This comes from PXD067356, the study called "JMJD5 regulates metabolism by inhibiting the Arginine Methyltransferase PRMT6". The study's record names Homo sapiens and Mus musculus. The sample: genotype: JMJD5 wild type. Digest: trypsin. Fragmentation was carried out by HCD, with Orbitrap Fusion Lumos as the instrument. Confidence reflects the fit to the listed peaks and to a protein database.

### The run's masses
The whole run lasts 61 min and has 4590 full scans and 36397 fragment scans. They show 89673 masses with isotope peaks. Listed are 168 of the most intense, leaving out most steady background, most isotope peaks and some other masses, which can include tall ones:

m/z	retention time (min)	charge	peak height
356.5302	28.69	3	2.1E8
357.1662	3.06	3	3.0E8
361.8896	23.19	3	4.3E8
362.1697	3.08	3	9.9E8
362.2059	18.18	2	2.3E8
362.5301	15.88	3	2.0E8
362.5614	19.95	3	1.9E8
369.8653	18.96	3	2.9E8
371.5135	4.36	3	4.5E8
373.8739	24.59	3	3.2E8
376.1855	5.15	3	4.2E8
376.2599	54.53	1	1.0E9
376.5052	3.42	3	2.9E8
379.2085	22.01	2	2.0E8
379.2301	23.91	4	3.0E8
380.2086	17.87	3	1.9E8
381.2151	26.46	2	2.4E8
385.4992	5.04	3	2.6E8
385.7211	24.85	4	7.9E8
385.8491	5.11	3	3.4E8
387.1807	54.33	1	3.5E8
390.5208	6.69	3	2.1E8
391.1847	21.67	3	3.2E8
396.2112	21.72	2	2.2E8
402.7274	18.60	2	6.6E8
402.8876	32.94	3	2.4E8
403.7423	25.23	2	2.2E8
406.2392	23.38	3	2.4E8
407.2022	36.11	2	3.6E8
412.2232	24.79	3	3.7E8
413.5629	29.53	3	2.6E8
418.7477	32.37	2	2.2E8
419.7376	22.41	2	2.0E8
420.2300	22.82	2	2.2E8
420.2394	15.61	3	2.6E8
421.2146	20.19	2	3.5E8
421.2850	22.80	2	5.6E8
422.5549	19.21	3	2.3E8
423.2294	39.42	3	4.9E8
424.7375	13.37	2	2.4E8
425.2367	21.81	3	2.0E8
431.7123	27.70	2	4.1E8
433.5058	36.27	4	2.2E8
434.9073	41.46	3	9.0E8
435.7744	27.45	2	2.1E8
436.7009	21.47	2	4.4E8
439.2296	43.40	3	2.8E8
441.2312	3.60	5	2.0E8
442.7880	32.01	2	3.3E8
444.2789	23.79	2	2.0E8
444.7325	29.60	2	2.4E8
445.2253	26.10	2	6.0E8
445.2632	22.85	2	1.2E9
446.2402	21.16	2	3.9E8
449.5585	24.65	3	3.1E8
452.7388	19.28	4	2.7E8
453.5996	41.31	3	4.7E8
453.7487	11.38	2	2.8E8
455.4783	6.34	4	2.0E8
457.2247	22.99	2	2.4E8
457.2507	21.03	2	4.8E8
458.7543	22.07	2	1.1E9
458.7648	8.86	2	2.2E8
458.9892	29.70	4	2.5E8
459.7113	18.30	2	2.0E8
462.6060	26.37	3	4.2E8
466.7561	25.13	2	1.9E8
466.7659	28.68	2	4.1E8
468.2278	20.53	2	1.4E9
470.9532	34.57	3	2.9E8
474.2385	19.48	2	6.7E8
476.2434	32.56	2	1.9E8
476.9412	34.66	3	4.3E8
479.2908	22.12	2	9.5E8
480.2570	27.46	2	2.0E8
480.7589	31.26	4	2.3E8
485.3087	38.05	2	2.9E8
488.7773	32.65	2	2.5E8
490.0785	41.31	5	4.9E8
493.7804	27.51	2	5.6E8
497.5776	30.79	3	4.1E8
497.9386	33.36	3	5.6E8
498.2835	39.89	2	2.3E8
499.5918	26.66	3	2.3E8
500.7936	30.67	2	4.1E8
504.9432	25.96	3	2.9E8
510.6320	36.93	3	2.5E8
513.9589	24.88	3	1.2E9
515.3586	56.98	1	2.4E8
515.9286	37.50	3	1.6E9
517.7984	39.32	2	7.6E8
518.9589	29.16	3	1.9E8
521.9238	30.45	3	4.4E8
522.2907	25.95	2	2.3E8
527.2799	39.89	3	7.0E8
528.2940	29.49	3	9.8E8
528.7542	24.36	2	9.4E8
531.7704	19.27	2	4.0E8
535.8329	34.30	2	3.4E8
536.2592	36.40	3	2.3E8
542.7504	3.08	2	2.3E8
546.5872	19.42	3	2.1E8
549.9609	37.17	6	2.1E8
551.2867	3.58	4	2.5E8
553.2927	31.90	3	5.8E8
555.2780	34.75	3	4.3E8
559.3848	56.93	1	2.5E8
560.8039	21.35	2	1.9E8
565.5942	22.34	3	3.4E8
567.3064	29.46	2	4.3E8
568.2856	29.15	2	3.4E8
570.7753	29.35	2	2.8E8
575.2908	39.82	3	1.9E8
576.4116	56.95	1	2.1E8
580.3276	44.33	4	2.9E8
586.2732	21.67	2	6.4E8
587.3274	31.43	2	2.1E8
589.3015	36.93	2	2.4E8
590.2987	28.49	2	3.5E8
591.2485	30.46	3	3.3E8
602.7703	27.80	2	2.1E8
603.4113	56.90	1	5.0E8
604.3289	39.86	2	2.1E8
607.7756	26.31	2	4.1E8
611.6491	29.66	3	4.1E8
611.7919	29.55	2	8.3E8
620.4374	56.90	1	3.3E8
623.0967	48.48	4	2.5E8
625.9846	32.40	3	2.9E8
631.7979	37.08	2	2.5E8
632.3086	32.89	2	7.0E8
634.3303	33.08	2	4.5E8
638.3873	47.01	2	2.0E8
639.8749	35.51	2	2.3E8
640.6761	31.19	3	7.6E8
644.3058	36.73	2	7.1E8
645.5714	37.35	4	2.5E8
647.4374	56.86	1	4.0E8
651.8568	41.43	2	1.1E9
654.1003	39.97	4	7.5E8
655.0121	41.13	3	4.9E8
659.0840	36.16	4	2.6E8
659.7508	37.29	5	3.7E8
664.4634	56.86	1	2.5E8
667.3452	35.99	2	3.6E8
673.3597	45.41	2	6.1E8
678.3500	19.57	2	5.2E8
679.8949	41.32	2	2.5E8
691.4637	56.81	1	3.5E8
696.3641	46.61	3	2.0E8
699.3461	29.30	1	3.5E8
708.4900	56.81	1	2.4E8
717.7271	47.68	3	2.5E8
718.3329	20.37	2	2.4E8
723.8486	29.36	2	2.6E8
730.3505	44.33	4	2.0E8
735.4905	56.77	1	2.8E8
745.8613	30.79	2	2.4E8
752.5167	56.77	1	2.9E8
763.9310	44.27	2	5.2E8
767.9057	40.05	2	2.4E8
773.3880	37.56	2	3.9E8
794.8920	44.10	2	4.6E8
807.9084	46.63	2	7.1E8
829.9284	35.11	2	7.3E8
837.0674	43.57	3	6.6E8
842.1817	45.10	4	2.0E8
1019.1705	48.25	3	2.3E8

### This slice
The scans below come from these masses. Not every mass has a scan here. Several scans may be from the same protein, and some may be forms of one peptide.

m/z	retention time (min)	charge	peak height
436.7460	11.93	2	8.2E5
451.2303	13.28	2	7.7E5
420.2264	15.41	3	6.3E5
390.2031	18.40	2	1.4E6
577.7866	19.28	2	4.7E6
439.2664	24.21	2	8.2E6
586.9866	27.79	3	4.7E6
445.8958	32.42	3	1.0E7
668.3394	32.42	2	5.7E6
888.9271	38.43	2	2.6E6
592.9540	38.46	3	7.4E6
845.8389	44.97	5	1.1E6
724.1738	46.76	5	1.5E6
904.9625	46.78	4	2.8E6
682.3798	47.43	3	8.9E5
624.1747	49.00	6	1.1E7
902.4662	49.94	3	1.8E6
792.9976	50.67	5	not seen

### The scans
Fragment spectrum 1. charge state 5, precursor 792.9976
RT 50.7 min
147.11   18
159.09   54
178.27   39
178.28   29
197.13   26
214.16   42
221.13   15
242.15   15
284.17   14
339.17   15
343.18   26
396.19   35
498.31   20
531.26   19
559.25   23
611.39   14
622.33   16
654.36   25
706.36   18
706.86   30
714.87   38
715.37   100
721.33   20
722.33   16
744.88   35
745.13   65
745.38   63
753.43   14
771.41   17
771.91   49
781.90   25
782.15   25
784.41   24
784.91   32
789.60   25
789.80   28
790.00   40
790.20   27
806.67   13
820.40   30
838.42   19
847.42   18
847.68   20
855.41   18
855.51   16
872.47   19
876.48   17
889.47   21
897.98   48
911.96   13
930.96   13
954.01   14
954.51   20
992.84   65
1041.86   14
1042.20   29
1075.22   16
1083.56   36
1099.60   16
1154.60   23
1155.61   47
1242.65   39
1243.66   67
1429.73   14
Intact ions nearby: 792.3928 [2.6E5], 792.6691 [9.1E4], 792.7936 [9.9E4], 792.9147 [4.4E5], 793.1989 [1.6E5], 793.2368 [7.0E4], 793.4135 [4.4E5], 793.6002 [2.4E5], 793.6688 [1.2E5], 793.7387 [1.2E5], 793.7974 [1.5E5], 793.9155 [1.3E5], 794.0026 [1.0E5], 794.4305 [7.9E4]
Fragment annotation: 147.11 -> y1, 214.16 -> a2, 242.15 -> b2, 339.17 -> b4-NH3, 396.19 -> b5-NH3, 559.25 -> b6-NH3, 654.36 -> y6, 721.33 -> b7-H2O, 753.43 -> y7, 789.60 -> parent-NH3^5, 789.80 -> parent-NH3^5 13C, 790.00 -> parent-NH3^5 13C2, 790.20 -> parent-NH3^5 13C3, 820.40 -> b8-H2O, 838.42 -> b8, 992.84 -> y28+++, 1041.86 -> y29+++, 1042.20 -> y29+++ 13C, 1083.56 -> y10, 1154.60 -> y11
Proposed sequence: QLGGGYYVFPGASHNRFEHSLGVGYLAGC(+57.02)LVHALGEK
P(correct): 60%
Other possibilities: other - 40%
Source protein: Deoxynucleoside triphosphate triphosphohydrolase SAMHD1 (SAMHD1, Q9Y3Z3), if the peptide is right

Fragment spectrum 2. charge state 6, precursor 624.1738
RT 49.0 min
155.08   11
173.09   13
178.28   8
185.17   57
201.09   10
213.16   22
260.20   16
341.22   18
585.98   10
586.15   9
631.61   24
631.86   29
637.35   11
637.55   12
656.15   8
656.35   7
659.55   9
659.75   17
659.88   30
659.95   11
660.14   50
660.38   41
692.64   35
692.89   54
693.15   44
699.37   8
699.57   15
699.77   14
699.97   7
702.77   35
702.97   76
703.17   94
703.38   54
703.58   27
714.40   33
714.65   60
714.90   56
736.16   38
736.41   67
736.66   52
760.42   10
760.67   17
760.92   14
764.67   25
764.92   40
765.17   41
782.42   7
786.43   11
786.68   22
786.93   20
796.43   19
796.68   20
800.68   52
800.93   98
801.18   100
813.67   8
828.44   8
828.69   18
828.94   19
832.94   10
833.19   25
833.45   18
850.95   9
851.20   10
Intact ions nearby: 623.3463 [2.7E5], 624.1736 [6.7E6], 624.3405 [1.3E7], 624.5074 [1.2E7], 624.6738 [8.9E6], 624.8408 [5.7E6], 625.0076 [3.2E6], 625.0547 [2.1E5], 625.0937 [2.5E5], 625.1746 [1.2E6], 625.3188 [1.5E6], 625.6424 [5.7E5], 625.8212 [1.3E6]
Fragment annotation: no assignments
Proposed sequence: unidentified

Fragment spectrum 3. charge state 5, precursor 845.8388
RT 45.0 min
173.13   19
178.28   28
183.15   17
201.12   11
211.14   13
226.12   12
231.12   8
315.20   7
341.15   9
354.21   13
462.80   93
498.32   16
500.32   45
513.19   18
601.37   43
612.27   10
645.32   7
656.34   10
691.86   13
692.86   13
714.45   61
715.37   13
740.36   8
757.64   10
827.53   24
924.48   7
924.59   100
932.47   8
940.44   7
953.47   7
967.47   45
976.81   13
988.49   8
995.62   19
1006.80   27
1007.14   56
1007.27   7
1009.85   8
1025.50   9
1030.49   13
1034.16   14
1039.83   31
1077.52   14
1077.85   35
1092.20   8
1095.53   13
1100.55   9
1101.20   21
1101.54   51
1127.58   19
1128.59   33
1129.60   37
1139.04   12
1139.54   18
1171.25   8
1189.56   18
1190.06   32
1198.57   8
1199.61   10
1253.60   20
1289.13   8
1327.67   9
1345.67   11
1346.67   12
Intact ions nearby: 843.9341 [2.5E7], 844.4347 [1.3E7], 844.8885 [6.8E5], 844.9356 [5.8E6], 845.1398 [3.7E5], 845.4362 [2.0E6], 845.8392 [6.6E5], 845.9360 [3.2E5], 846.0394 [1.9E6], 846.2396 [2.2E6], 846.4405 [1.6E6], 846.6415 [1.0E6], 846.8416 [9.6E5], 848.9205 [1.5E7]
Fragment annotation: 173.13 -> a2, 183.15 -> internal-PL-CO, 201.12 -> b2, 211.14 -> internal-PL, 226.12 -> internal-PQ, 341.15 -> internal-PQD, 354.21 -> internal-KPQ, 462.80 -> y8++, 498.32 -> y9++, 500.32 -> y4, 513.19 -> internal-PQDGD, 601.37 -> y5, 714.45 -> y6, 827.53 -> y7, 924.59 -> y8, 953.47 -> b8, 995.62 -> y9, 1006.80 -> b25+++, 1007.14 -> b25+++ 13C, 1039.83 -> b26+++, 1077.52 -> b27+++, 1077.85 -> b27+++ 13C, 1100.55 -> b9, 1101.20 -> b28+++, 1101.54 -> b28+++ 13C, 1139.04 -> b18++, 1139.54 -> b18++ 13C, 1171.25 -> b30+++, 1189.56 -> b19++, 1190.06 -> b19++ 13C, 1199.61 -> b10, 1253.60 -> b20++, 1327.67 -> b11
Proposed sequence: SLYAARQYFVQWC(+57.02)ADRNFTKPQDGDVIAPLITPQKK
P(correct): 90%
Source protein: Deoxynucleoside triphosphate triphosphohydrolase SAMHD1 (SAMHD1, Q9Y3Z3)

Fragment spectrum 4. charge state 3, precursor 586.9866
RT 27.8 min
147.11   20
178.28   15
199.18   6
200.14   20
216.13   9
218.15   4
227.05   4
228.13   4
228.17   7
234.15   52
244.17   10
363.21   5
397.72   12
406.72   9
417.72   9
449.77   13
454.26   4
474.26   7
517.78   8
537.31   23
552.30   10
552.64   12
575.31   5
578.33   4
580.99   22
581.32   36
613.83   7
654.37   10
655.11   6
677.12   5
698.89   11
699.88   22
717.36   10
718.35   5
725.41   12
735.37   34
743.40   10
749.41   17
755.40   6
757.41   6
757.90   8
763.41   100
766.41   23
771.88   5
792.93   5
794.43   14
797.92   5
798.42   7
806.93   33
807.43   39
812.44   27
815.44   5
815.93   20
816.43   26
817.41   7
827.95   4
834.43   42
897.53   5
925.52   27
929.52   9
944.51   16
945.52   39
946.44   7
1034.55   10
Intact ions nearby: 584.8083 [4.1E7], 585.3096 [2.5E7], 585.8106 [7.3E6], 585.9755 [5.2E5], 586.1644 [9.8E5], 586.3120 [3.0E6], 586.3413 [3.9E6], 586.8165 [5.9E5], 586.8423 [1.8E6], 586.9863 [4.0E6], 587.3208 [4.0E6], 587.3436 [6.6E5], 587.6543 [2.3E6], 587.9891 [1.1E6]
Fragment annotation: 147.11 -> y1, 200.14 -> a2, 216.13 -> y2-H2O, 228.13 -> b2, 234.15 -> y2, 363.21 -> b7++, 397.72 -> b8-H2O++, 406.72 -> b8++, 417.72 -> y7++, 454.26 -> b9-H2O++, 474.26 -> y8++, 517.78 -> y9++, 580.99 -> parent-H2O+++, 581.32 -> parent-NH3+++, 654.37 -> b6, 698.89 -> b13++, 717.36 -> y6-H2O, 718.35 -> y6-NH3, 725.41 -> b7, 735.37 -> y6, 757.41 -> y14-H2O++, 757.90 -> y14-NH3++, 763.41 -> b14++, 766.41 -> y14++, 794.43 -> b8-H2O, 797.92 -> b15-H2O++, 798.42 -> b15-H2O++ 13C, 806.93 -> b15++, 807.43 -> b15++ 13C, 812.44 -> b8, 817.41 -> y7-NH3, 834.43 -> y7, 897.53 -> a9, 925.52 -> b9, 1034.55 -> y9
Proposed sequence: NIQRAAASLVSREESK
P(correct): 99%
Source protein: Ral GTPase-activating protein subunit alpha-1 (RALGAPA1, Q6GYQ0)

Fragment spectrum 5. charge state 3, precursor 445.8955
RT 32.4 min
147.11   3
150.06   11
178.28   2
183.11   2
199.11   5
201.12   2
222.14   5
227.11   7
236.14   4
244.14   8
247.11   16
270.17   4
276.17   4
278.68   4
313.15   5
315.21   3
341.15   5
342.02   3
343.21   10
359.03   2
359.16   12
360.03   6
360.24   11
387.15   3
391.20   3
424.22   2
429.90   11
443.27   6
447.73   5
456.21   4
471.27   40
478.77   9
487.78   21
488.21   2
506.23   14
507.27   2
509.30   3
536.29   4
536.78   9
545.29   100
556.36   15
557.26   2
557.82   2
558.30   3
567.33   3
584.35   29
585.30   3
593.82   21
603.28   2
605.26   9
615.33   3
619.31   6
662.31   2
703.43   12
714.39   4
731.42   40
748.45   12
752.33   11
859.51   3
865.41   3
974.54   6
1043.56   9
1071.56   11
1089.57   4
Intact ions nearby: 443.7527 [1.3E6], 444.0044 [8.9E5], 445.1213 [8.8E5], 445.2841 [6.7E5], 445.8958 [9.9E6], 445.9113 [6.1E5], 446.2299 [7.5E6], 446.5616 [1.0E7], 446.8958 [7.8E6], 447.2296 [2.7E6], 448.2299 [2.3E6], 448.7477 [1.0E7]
Fragment annotation: 150.06 -> y1, 227.11 -> b2-NH3, 236.14 -> b4++, 244.14 -> b2, 247.11 -> y2, 276.17 -> internal-FK, 315.21 -> a3, 343.21 -> b3, 359.16 -> internal-KDD, 391.20 -> internal-FKD, 443.27 -> a4, 456.21 -> internal-KDDP, 471.27 -> b4, 478.77 -> b8-H2O++, 487.78 -> b8++, 506.23 -> internal-FKDD, 536.78 -> b9-NH3++, 545.29 -> b9++, 556.36 -> a5, 567.33 -> b5-NH3, 584.35 -> b5, 585.30 -> b10-NH3++, 593.82 -> b10++, 605.26 -> y5, 703.43 -> a6, 714.39 -> b6-NH3, 731.42 -> b6, 752.33 -> y6, 859.51 -> b7, 865.41 -> y7, 974.54 -> b8, 1071.56 -> b9-H2O, 1089.57 -> b9
Proposed sequence: SRVQLFKDDPM
P(correct): 99%
Source protein: Deoxynucleoside triphosphate triphosphohydrolase SAMHD1 (SAMHD1, Q9Y3Z3)

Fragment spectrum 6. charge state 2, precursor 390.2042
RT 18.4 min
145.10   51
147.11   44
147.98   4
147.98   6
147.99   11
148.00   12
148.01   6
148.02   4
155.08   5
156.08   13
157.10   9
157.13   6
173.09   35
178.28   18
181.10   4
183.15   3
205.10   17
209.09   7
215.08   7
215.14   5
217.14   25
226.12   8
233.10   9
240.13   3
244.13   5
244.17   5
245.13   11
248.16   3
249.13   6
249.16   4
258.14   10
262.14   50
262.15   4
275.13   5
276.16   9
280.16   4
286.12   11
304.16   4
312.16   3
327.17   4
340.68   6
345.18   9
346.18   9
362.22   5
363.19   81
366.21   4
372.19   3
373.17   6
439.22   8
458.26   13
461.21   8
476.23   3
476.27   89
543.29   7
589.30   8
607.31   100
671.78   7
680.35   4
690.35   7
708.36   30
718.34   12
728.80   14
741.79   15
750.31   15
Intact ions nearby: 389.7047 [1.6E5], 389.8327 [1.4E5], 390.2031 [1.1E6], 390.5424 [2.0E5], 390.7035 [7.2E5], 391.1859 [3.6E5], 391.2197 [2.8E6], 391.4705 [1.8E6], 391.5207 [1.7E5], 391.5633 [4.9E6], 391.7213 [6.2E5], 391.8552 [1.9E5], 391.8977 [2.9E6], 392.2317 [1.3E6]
Fragment annotation: 145.10 -> a2, 147.11 -> y1, 155.08 -> b2-H2O, 173.09 -> b2, 205.10 -> internal-TM-CO, 215.08 -> internal-TM-H2O, 215.14 -> internal-LT, 217.14 -> internal-ML-CO, 233.10 -> internal-TM, 244.13 -> y2-H2O, 245.13 -> internal-ML, 262.14 -> y2, 286.12 -> b3-H2O, 304.16 -> y5++, 345.18 -> y3-H2O, 346.18 -> internal-TML, 363.19 -> y3, 458.26 -> y4-H2O, 461.21 -> internal-MLTD, 476.27 -> y4, 589.30 -> y5-H2O, 607.31 -> y5, 690.35 -> y6-H2O, 708.36 -> y6
Proposed sequence: ATMLTDK
P(correct): 90%
Source protein: Ral GTPase-activating protein subunit alpha-1 (RALGAPA1, Q6GYQ0)

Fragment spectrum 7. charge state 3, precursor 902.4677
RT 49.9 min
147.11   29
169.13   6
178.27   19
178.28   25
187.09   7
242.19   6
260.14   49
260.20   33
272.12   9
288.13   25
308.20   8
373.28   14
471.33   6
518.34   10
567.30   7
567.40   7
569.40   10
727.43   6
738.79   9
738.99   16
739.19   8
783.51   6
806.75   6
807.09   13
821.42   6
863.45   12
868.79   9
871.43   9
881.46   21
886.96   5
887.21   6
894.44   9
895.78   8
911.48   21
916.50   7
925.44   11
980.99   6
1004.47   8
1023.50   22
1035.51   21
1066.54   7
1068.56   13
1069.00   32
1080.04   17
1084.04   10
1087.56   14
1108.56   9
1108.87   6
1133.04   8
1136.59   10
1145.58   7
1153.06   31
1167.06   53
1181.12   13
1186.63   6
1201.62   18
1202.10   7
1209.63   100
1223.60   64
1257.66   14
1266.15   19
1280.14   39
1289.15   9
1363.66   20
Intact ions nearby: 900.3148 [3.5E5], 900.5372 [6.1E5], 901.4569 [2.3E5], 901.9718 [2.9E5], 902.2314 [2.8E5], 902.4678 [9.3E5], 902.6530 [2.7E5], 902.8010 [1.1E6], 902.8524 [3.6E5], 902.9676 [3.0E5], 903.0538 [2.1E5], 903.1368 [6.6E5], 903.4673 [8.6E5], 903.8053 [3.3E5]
Fragment annotation: 147.11 -> y1, 242.19 -> y2-H2O, 260.14 -> a2, 260.20 -> y2, 288.13 -> b2, 373.28 -> y3, 569.40 -> y5, 806.75 -> y21+++, 807.09 -> y21+++ 13C, 868.79 -> y22+++, 1004.47 -> b17++, 1069.00 -> b18++, 1167.06 -> b20++, 1181.12 -> y20++, 1209.63 -> y21++, 1223.60 -> b21++, 1280.14 -> b22++
Proposed sequence: TWGPEQVC(+57.02)SFLRRGGFEEPVLLK
P(correct): 90%
Source protein: Deoxynucleoside triphosphate triphosphohydrolase SAMHD1 (SAMHD1, Q9Y3Z3)
Likely also present: LRLALC(+57.02)SADSVAFPVLTHSTRNGLPDHTDPEDNEIVC(+57.02)FLK (5+), giving 567.30 -> y4, 567.40 -> b5, 727.43 -> b6, 1087.56 -> b10, 1186.63 -> b11, 1257.66 -> b12, 1363.66 -> y11

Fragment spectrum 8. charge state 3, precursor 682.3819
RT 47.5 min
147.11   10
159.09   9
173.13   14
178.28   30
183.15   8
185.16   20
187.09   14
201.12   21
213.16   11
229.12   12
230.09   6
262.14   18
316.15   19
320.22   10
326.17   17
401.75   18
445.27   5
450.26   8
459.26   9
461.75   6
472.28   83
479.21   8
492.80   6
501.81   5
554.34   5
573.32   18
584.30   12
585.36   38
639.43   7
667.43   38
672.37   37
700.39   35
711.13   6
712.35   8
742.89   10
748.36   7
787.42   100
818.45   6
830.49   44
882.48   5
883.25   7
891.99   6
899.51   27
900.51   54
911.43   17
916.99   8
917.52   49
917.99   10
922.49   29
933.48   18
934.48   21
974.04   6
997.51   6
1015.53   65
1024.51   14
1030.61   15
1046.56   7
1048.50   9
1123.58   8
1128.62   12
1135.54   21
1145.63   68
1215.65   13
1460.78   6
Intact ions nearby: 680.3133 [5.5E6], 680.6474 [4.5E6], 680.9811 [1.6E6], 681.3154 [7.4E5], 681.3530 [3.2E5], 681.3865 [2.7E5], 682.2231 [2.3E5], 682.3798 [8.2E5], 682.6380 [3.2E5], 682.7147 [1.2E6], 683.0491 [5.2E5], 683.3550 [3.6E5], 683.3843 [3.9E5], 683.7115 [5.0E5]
Fragment annotation: 147.11 -> y1, 173.13 -> internal-SL-CO, 185.16 -> a2, 201.12 -> internal-SL, 213.16 -> b2, 229.12 -> internal-LD, 262.14 -> y2, 316.15 -> internal-SLD, 326.17 -> internal-DLP, 450.26 -> b8-H2O++, 459.26 -> b8++, 472.28 -> y4, 479.21 -> internal-YSLD, 554.34 -> b5, 573.32 -> b10++, 585.36 -> y5, 639.43 -> a6, 667.43 -> b6, 700.39 -> y6, 787.42 -> y7, 830.49 -> b7, 899.51 -> b8-H2O, 900.51 -> y8, 916.99 -> y16++, 917.52 -> b8, 997.51 -> y9-H2O, 1015.53 -> y9, 1030.61 -> b9, 1128.62 -> y10, 1145.63 -> b10, 1215.65 -> y11, 1460.78 -> b13
Proposed sequence: VLARNLYSLDLSDLPLDK
P(correct): 99%
Source protein: Ral GTPase-activating protein subunit alpha-1 (RALGAPA1, Q6GYQ0)

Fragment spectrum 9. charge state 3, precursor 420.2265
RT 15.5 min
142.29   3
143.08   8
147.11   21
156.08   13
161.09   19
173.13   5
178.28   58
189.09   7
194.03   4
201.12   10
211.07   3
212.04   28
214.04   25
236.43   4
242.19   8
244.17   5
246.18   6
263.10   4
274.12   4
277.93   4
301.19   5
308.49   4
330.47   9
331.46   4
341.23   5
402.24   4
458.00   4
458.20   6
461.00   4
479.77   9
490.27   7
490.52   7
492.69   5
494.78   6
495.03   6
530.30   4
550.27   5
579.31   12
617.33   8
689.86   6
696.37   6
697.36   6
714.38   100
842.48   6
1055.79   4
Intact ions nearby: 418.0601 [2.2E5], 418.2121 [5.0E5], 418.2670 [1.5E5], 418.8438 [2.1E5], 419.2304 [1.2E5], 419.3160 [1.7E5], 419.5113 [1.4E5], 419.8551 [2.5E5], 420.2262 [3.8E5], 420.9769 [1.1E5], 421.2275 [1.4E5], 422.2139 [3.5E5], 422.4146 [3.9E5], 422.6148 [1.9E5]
Fragment annotation: 147.11 -> y1, 161.09 -> a2, 189.09 -> b2, 242.19 -> internal-LK, 244.17 -> y2, 301.19 -> y3, 402.24 -> y4, 530.30 -> y5, 579.31 -> y11++, 617.33 -> y6, 696.37 -> y7-H2O, 697.36 -> y7-NH3, 714.38 -> y7, 842.48 -> y8
Proposed sequence: TSDLKPSQTGPK
P(correct): 99%
Source protein: Storkhead-box protein 1 (STOX1, Q6ZVD7)

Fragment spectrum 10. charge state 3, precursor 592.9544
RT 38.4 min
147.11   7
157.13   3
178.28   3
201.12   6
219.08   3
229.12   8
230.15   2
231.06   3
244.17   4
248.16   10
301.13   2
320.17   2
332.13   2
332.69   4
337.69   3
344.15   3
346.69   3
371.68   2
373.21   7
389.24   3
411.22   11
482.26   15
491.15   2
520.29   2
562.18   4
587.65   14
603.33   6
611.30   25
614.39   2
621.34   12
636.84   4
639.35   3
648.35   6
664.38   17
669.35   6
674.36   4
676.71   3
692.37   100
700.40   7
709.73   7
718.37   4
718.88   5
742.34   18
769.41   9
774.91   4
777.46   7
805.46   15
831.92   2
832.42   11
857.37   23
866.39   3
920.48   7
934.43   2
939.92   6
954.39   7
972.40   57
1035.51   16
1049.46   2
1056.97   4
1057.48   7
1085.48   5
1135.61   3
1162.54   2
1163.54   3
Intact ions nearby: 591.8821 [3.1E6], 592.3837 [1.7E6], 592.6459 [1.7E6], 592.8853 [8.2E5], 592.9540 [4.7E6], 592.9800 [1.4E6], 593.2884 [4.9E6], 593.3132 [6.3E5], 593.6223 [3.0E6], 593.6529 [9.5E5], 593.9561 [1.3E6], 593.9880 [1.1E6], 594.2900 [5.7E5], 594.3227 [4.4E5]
Fragment annotation: 147.11 -> y1, 201.12 -> internal-IS, 230.15 -> y2-H2O, 231.06 -> internal-DD, 248.16 -> y2, 320.17 -> b2, 332.13 -> internal-MEA, 337.69 -> b6-H2O++, 344.15 -> internal-IDD, 346.69 -> b6++, 371.68 -> y6++, 411.22 -> y3, 482.26 -> y4, 491.15 -> internal-DDME, 520.29 -> b4, 603.33 -> b5-H2O, 611.30 -> y5, 621.34 -> b5, 664.38 -> a6, 674.36 -> b6-H2O, 692.37 -> b6, 742.34 -> y6, 777.46 -> a7, 805.46 -> b7, 857.37 -> y7, 920.48 -> b8, 954.39 -> y8-H2O, 972.40 -> y8, 1035.51 -> b9, 1085.48 -> y9
Proposed sequence: YRISTAIDDMEAYTK
P(correct): 99%
Source protein: Deoxynucleoside triphosphate triphosphohydrolase SAMHD1 (SAMHD1, Q9Y3Z3)
Likely also present: IDIYHYELDIKPEK (3+), giving 229.12 -> b2, 373.21 -> y3, 614.39 -> y5, 934.43 -> b7, 1162.54 -> b9

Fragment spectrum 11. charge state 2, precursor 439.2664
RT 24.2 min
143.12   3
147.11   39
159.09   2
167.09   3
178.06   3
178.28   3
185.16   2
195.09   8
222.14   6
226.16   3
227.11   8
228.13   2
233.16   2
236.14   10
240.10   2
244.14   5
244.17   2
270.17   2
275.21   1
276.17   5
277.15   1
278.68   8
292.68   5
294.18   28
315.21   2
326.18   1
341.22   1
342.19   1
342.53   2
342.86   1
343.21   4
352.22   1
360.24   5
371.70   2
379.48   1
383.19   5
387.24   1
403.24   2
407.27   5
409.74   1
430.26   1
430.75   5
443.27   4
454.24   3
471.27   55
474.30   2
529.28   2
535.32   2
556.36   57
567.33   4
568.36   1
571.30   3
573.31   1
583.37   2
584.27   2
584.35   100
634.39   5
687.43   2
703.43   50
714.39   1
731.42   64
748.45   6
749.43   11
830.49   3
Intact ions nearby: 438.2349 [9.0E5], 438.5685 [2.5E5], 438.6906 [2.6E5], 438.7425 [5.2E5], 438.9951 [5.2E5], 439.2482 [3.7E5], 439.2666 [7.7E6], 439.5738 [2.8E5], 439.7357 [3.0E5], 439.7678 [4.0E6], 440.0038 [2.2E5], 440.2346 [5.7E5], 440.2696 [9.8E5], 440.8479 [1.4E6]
Against scan 5, this peptide measures about 458.15 Da lighter. Recurring here: scan 5's b2, b3, b4, b4++, b5 and b6. Shifted by that mass: scan 5's y5 to 147.11 (y1 here), y6 to 294.18 (y2 here), y7 to 407.27 (y3 here).
Fragment annotation: 147.11 -> y1, 227.11 -> b2-NH3, 228.13 -> internal-VQ, 236.14 -> b4++, 244.14 -> b2, 276.17 -> y2-H2O, 277.15 -> y2-NH3, 292.68 -> b5++, 294.18 -> y2, 315.21 -> a3, 326.18 -> b3-NH3, 341.22 -> internal-VQL, 343.21 -> b3, 387.24 -> y6-NH3++, 407.27 -> y3, 430.26 -> parent-H2O++, 430.75 -> parent-NH3++, 443.27 -> a4, 454.24 -> b4-NH3, 471.27 -> b4, 535.32 -> y4, 556.36 -> a5, 567.33 -> b5-NH3, 584.35 -> b5, 634.39 -> y5, 703.43 -> a6, 714.39 -> b6-NH3, 731.42 -> b6
Proposed sequence: SRVQLFK
P(correct): 99%
Source protein: Deoxynucleoside triphosphate triphosphohydrolase SAMHD1 (SAMHD1, Q9Y3Z3)

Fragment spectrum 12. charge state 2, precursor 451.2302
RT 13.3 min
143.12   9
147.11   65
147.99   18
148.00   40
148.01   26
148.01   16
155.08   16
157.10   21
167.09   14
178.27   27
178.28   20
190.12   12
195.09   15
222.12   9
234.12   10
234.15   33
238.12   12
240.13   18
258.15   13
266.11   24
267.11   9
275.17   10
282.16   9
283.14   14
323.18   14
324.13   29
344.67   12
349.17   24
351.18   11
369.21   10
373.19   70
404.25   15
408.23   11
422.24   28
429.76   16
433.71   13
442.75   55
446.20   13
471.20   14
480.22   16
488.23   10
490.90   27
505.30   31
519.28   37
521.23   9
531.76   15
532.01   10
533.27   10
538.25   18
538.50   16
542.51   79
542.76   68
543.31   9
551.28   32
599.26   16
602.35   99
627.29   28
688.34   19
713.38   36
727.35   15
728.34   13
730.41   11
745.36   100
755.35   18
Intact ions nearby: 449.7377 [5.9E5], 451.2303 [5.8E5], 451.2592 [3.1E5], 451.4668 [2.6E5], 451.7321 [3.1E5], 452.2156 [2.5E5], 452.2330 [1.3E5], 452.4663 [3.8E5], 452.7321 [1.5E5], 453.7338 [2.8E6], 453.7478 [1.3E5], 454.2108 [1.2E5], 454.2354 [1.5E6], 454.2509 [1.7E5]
Fragment annotation: 147.11 -> y1, 157.10 -> b2, 258.15 -> y2-NH3, 275.17 -> y2, 323.18 -> a4, 324.13 -> internal-GHE, 344.67 -> y5++, 351.18 -> b4, 373.19 -> y6++, 422.24 -> y3, 471.20 -> internal-GHEF, 480.22 -> b5, 533.27 -> y4-H2O, 551.28 -> y4, 627.29 -> b6, 688.34 -> y5, 727.35 -> y6-H2O, 728.34 -> y6-NH3, 745.36 -> y6, 755.35 -> b7
Proposed sequence: GVGHEFQK
P(correct): 99%
Source protein: Ral GTPase-activating protein subunit alpha-1 (RALGAPA1, Q6GYQ0)

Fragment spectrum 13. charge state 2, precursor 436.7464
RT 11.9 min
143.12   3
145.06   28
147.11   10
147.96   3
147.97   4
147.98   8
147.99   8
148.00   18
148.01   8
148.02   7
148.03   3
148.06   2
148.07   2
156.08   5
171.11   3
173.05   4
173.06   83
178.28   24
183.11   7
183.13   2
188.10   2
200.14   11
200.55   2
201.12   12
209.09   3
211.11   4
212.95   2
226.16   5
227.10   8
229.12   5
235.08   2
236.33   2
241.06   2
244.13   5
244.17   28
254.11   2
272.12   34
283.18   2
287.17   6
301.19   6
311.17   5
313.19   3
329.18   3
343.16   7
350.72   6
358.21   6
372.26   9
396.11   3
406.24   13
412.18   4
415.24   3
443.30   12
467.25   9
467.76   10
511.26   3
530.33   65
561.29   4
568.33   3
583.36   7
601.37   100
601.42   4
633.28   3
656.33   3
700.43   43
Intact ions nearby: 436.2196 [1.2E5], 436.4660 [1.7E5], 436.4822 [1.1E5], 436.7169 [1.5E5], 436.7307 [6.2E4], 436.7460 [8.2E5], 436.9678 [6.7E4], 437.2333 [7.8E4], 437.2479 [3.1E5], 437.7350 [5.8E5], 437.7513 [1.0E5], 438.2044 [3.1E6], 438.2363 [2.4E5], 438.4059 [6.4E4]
Fragment annotation: 143.12 -> internal-VA-CO, 145.06 -> a1, 147.11 -> y1, 171.11 -> internal-VA, 173.06 -> b1, 200.14 -> internal-AK, 226.16 -> y2-H2O, 244.13 -> a2, 244.17 -> y2, 254.11 -> b2-H2O, 272.12 -> b2, 287.17 -> internal-SAK, 301.19 -> y6++, 329.18 -> internal-VASA, 343.16 -> b3, 350.72 -> y7++, 358.21 -> internal-ASAK, 372.26 -> y3, 412.18 -> b4-H2O, 443.30 -> y4, 530.33 -> y5, 583.36 -> y6-H2O, 601.37 -> y6, 700.43 -> y7
Proposed sequence: (+43.01)-EVASAKPK
P(correct): 90%
Source protein: Deoxynucleoside triphosphate triphosphohydrolase SAMHD1 (SAMHD1, Q9Y3Z3)

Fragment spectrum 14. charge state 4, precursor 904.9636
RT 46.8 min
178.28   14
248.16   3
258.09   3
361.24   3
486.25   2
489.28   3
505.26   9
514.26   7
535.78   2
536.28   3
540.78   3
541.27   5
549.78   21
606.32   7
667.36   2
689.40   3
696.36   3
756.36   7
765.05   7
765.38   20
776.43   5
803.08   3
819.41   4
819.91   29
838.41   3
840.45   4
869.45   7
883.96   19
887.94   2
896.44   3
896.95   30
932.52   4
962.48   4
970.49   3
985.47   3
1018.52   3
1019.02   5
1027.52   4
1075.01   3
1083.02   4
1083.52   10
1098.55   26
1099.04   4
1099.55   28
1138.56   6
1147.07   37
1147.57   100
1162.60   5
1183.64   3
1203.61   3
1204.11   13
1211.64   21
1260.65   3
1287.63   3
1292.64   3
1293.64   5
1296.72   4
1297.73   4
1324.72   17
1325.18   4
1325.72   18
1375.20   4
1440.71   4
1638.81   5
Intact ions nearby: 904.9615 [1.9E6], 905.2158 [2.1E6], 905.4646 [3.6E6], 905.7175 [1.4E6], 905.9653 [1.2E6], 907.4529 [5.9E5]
Fragment annotation: 258.09 -> internal-PC(+57.02), 489.28 -> y4, 505.26 -> b9-H2O++, 514.26 -> b9++, 540.78 -> b10-H2O++, 541.27 -> b10-NH3++, 549.78 -> b10++, 606.32 -> b11++, 689.40 -> y6, 756.36 -> b6, 765.05 -> y20+++, 765.38 -> y20+++ 13C, 776.43 -> y7, 869.45 -> b7, 896.95 -> b16-NH3++, 932.52 -> y9, 970.49 -> b8, 1018.52 -> y18++, 1019.02 -> y18++ 13C, 1027.52 -> b9, 1098.55 -> b10, 1099.55 -> b10 13C, 1138.56 -> y20-NH3++, 1147.07 -> y20++, 1183.64 -> a11, 1203.61 -> y21++, 1211.64 -> b11, 1296.72 -> a12, 1297.73 -> a12 13C, 1324.72 -> b12, 1325.72 -> b12 13C
Proposed sequence: NIRENEITGALLPC(+57.02)LDESRFENLGVSSLGERK
P(correct): 90%
Source protein: Deoxynucleoside triphosphate triphosphohydrolase SAMHD1 (SAMHD1, Q9Y3Z3)

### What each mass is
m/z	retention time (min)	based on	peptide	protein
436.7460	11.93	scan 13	(+43.01)-EVASAKPK	SAMHD1
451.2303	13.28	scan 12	GVGHEFQK	RALGAPA1
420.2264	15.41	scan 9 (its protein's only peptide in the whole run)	TSDLKPSQTGPK	STOX1 (rests on one peptide)
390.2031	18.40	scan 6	ATMLTDK	RALGAPA1
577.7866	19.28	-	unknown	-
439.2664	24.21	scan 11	SRVQLFK	SAMHD1
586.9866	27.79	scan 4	NIQRAAASLVSREESK	RALGAPA1
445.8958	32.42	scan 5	SRVQLFKDDPM	SAMHD1
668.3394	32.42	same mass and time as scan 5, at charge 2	SRVQLFKDDPM	SAMHD1
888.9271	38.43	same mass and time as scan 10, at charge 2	YRISTAIDDMEAYTK	SAMHD1
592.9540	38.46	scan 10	YRISTAIDDMEAYTK	SAMHD1
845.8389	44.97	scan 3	SLYAARQYFVQWC(+57.02)ADRNFTKPQDGDVIAPLITPQKK	SAMHD1
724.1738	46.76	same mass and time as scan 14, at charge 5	NIRENEITGALLPC(+57.02)LDESRFENLGVSSLGERK	SAMHD1
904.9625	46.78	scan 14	NIRENEITGALLPC(+57.02)LDESRFENLGVSSLGERK	SAMHD1
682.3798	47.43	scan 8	VLARNLYSLDLSDLPLDK	RALGAPA1
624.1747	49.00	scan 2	unknown	-
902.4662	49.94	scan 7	TWGPEQVC(+57.02)SFLRRGGFEEPVLLK	SAMHD1
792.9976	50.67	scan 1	QLGGGYYVFPGASHNRFEHSLGVGYLAGC(+57.02)LVHALGEK (uncertain)	SAMHD1, if the peptide is right

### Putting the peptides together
- Scans 3, 5, 7, 10, 11, 13 and 14: 7 peptides of Deoxynucleoside triphosphate triphosphohydrolase SAMHD1 (SAMHD1, Q9Y3Z3). These scans cover residues 44-98, 407-421, 479-486, 561-596 and 616-626 of its 626 residues. Scan 1 may belong here too.
- Scans 4, 6, 8 and 12: 4 peptides of Ral GTPase-activating protein subunit alpha-1 (RALGAPA1, Q6GYQ0). These scans cover residues 335-350, 672-689, 702-709 and 1134-1140 of its 2036 residues.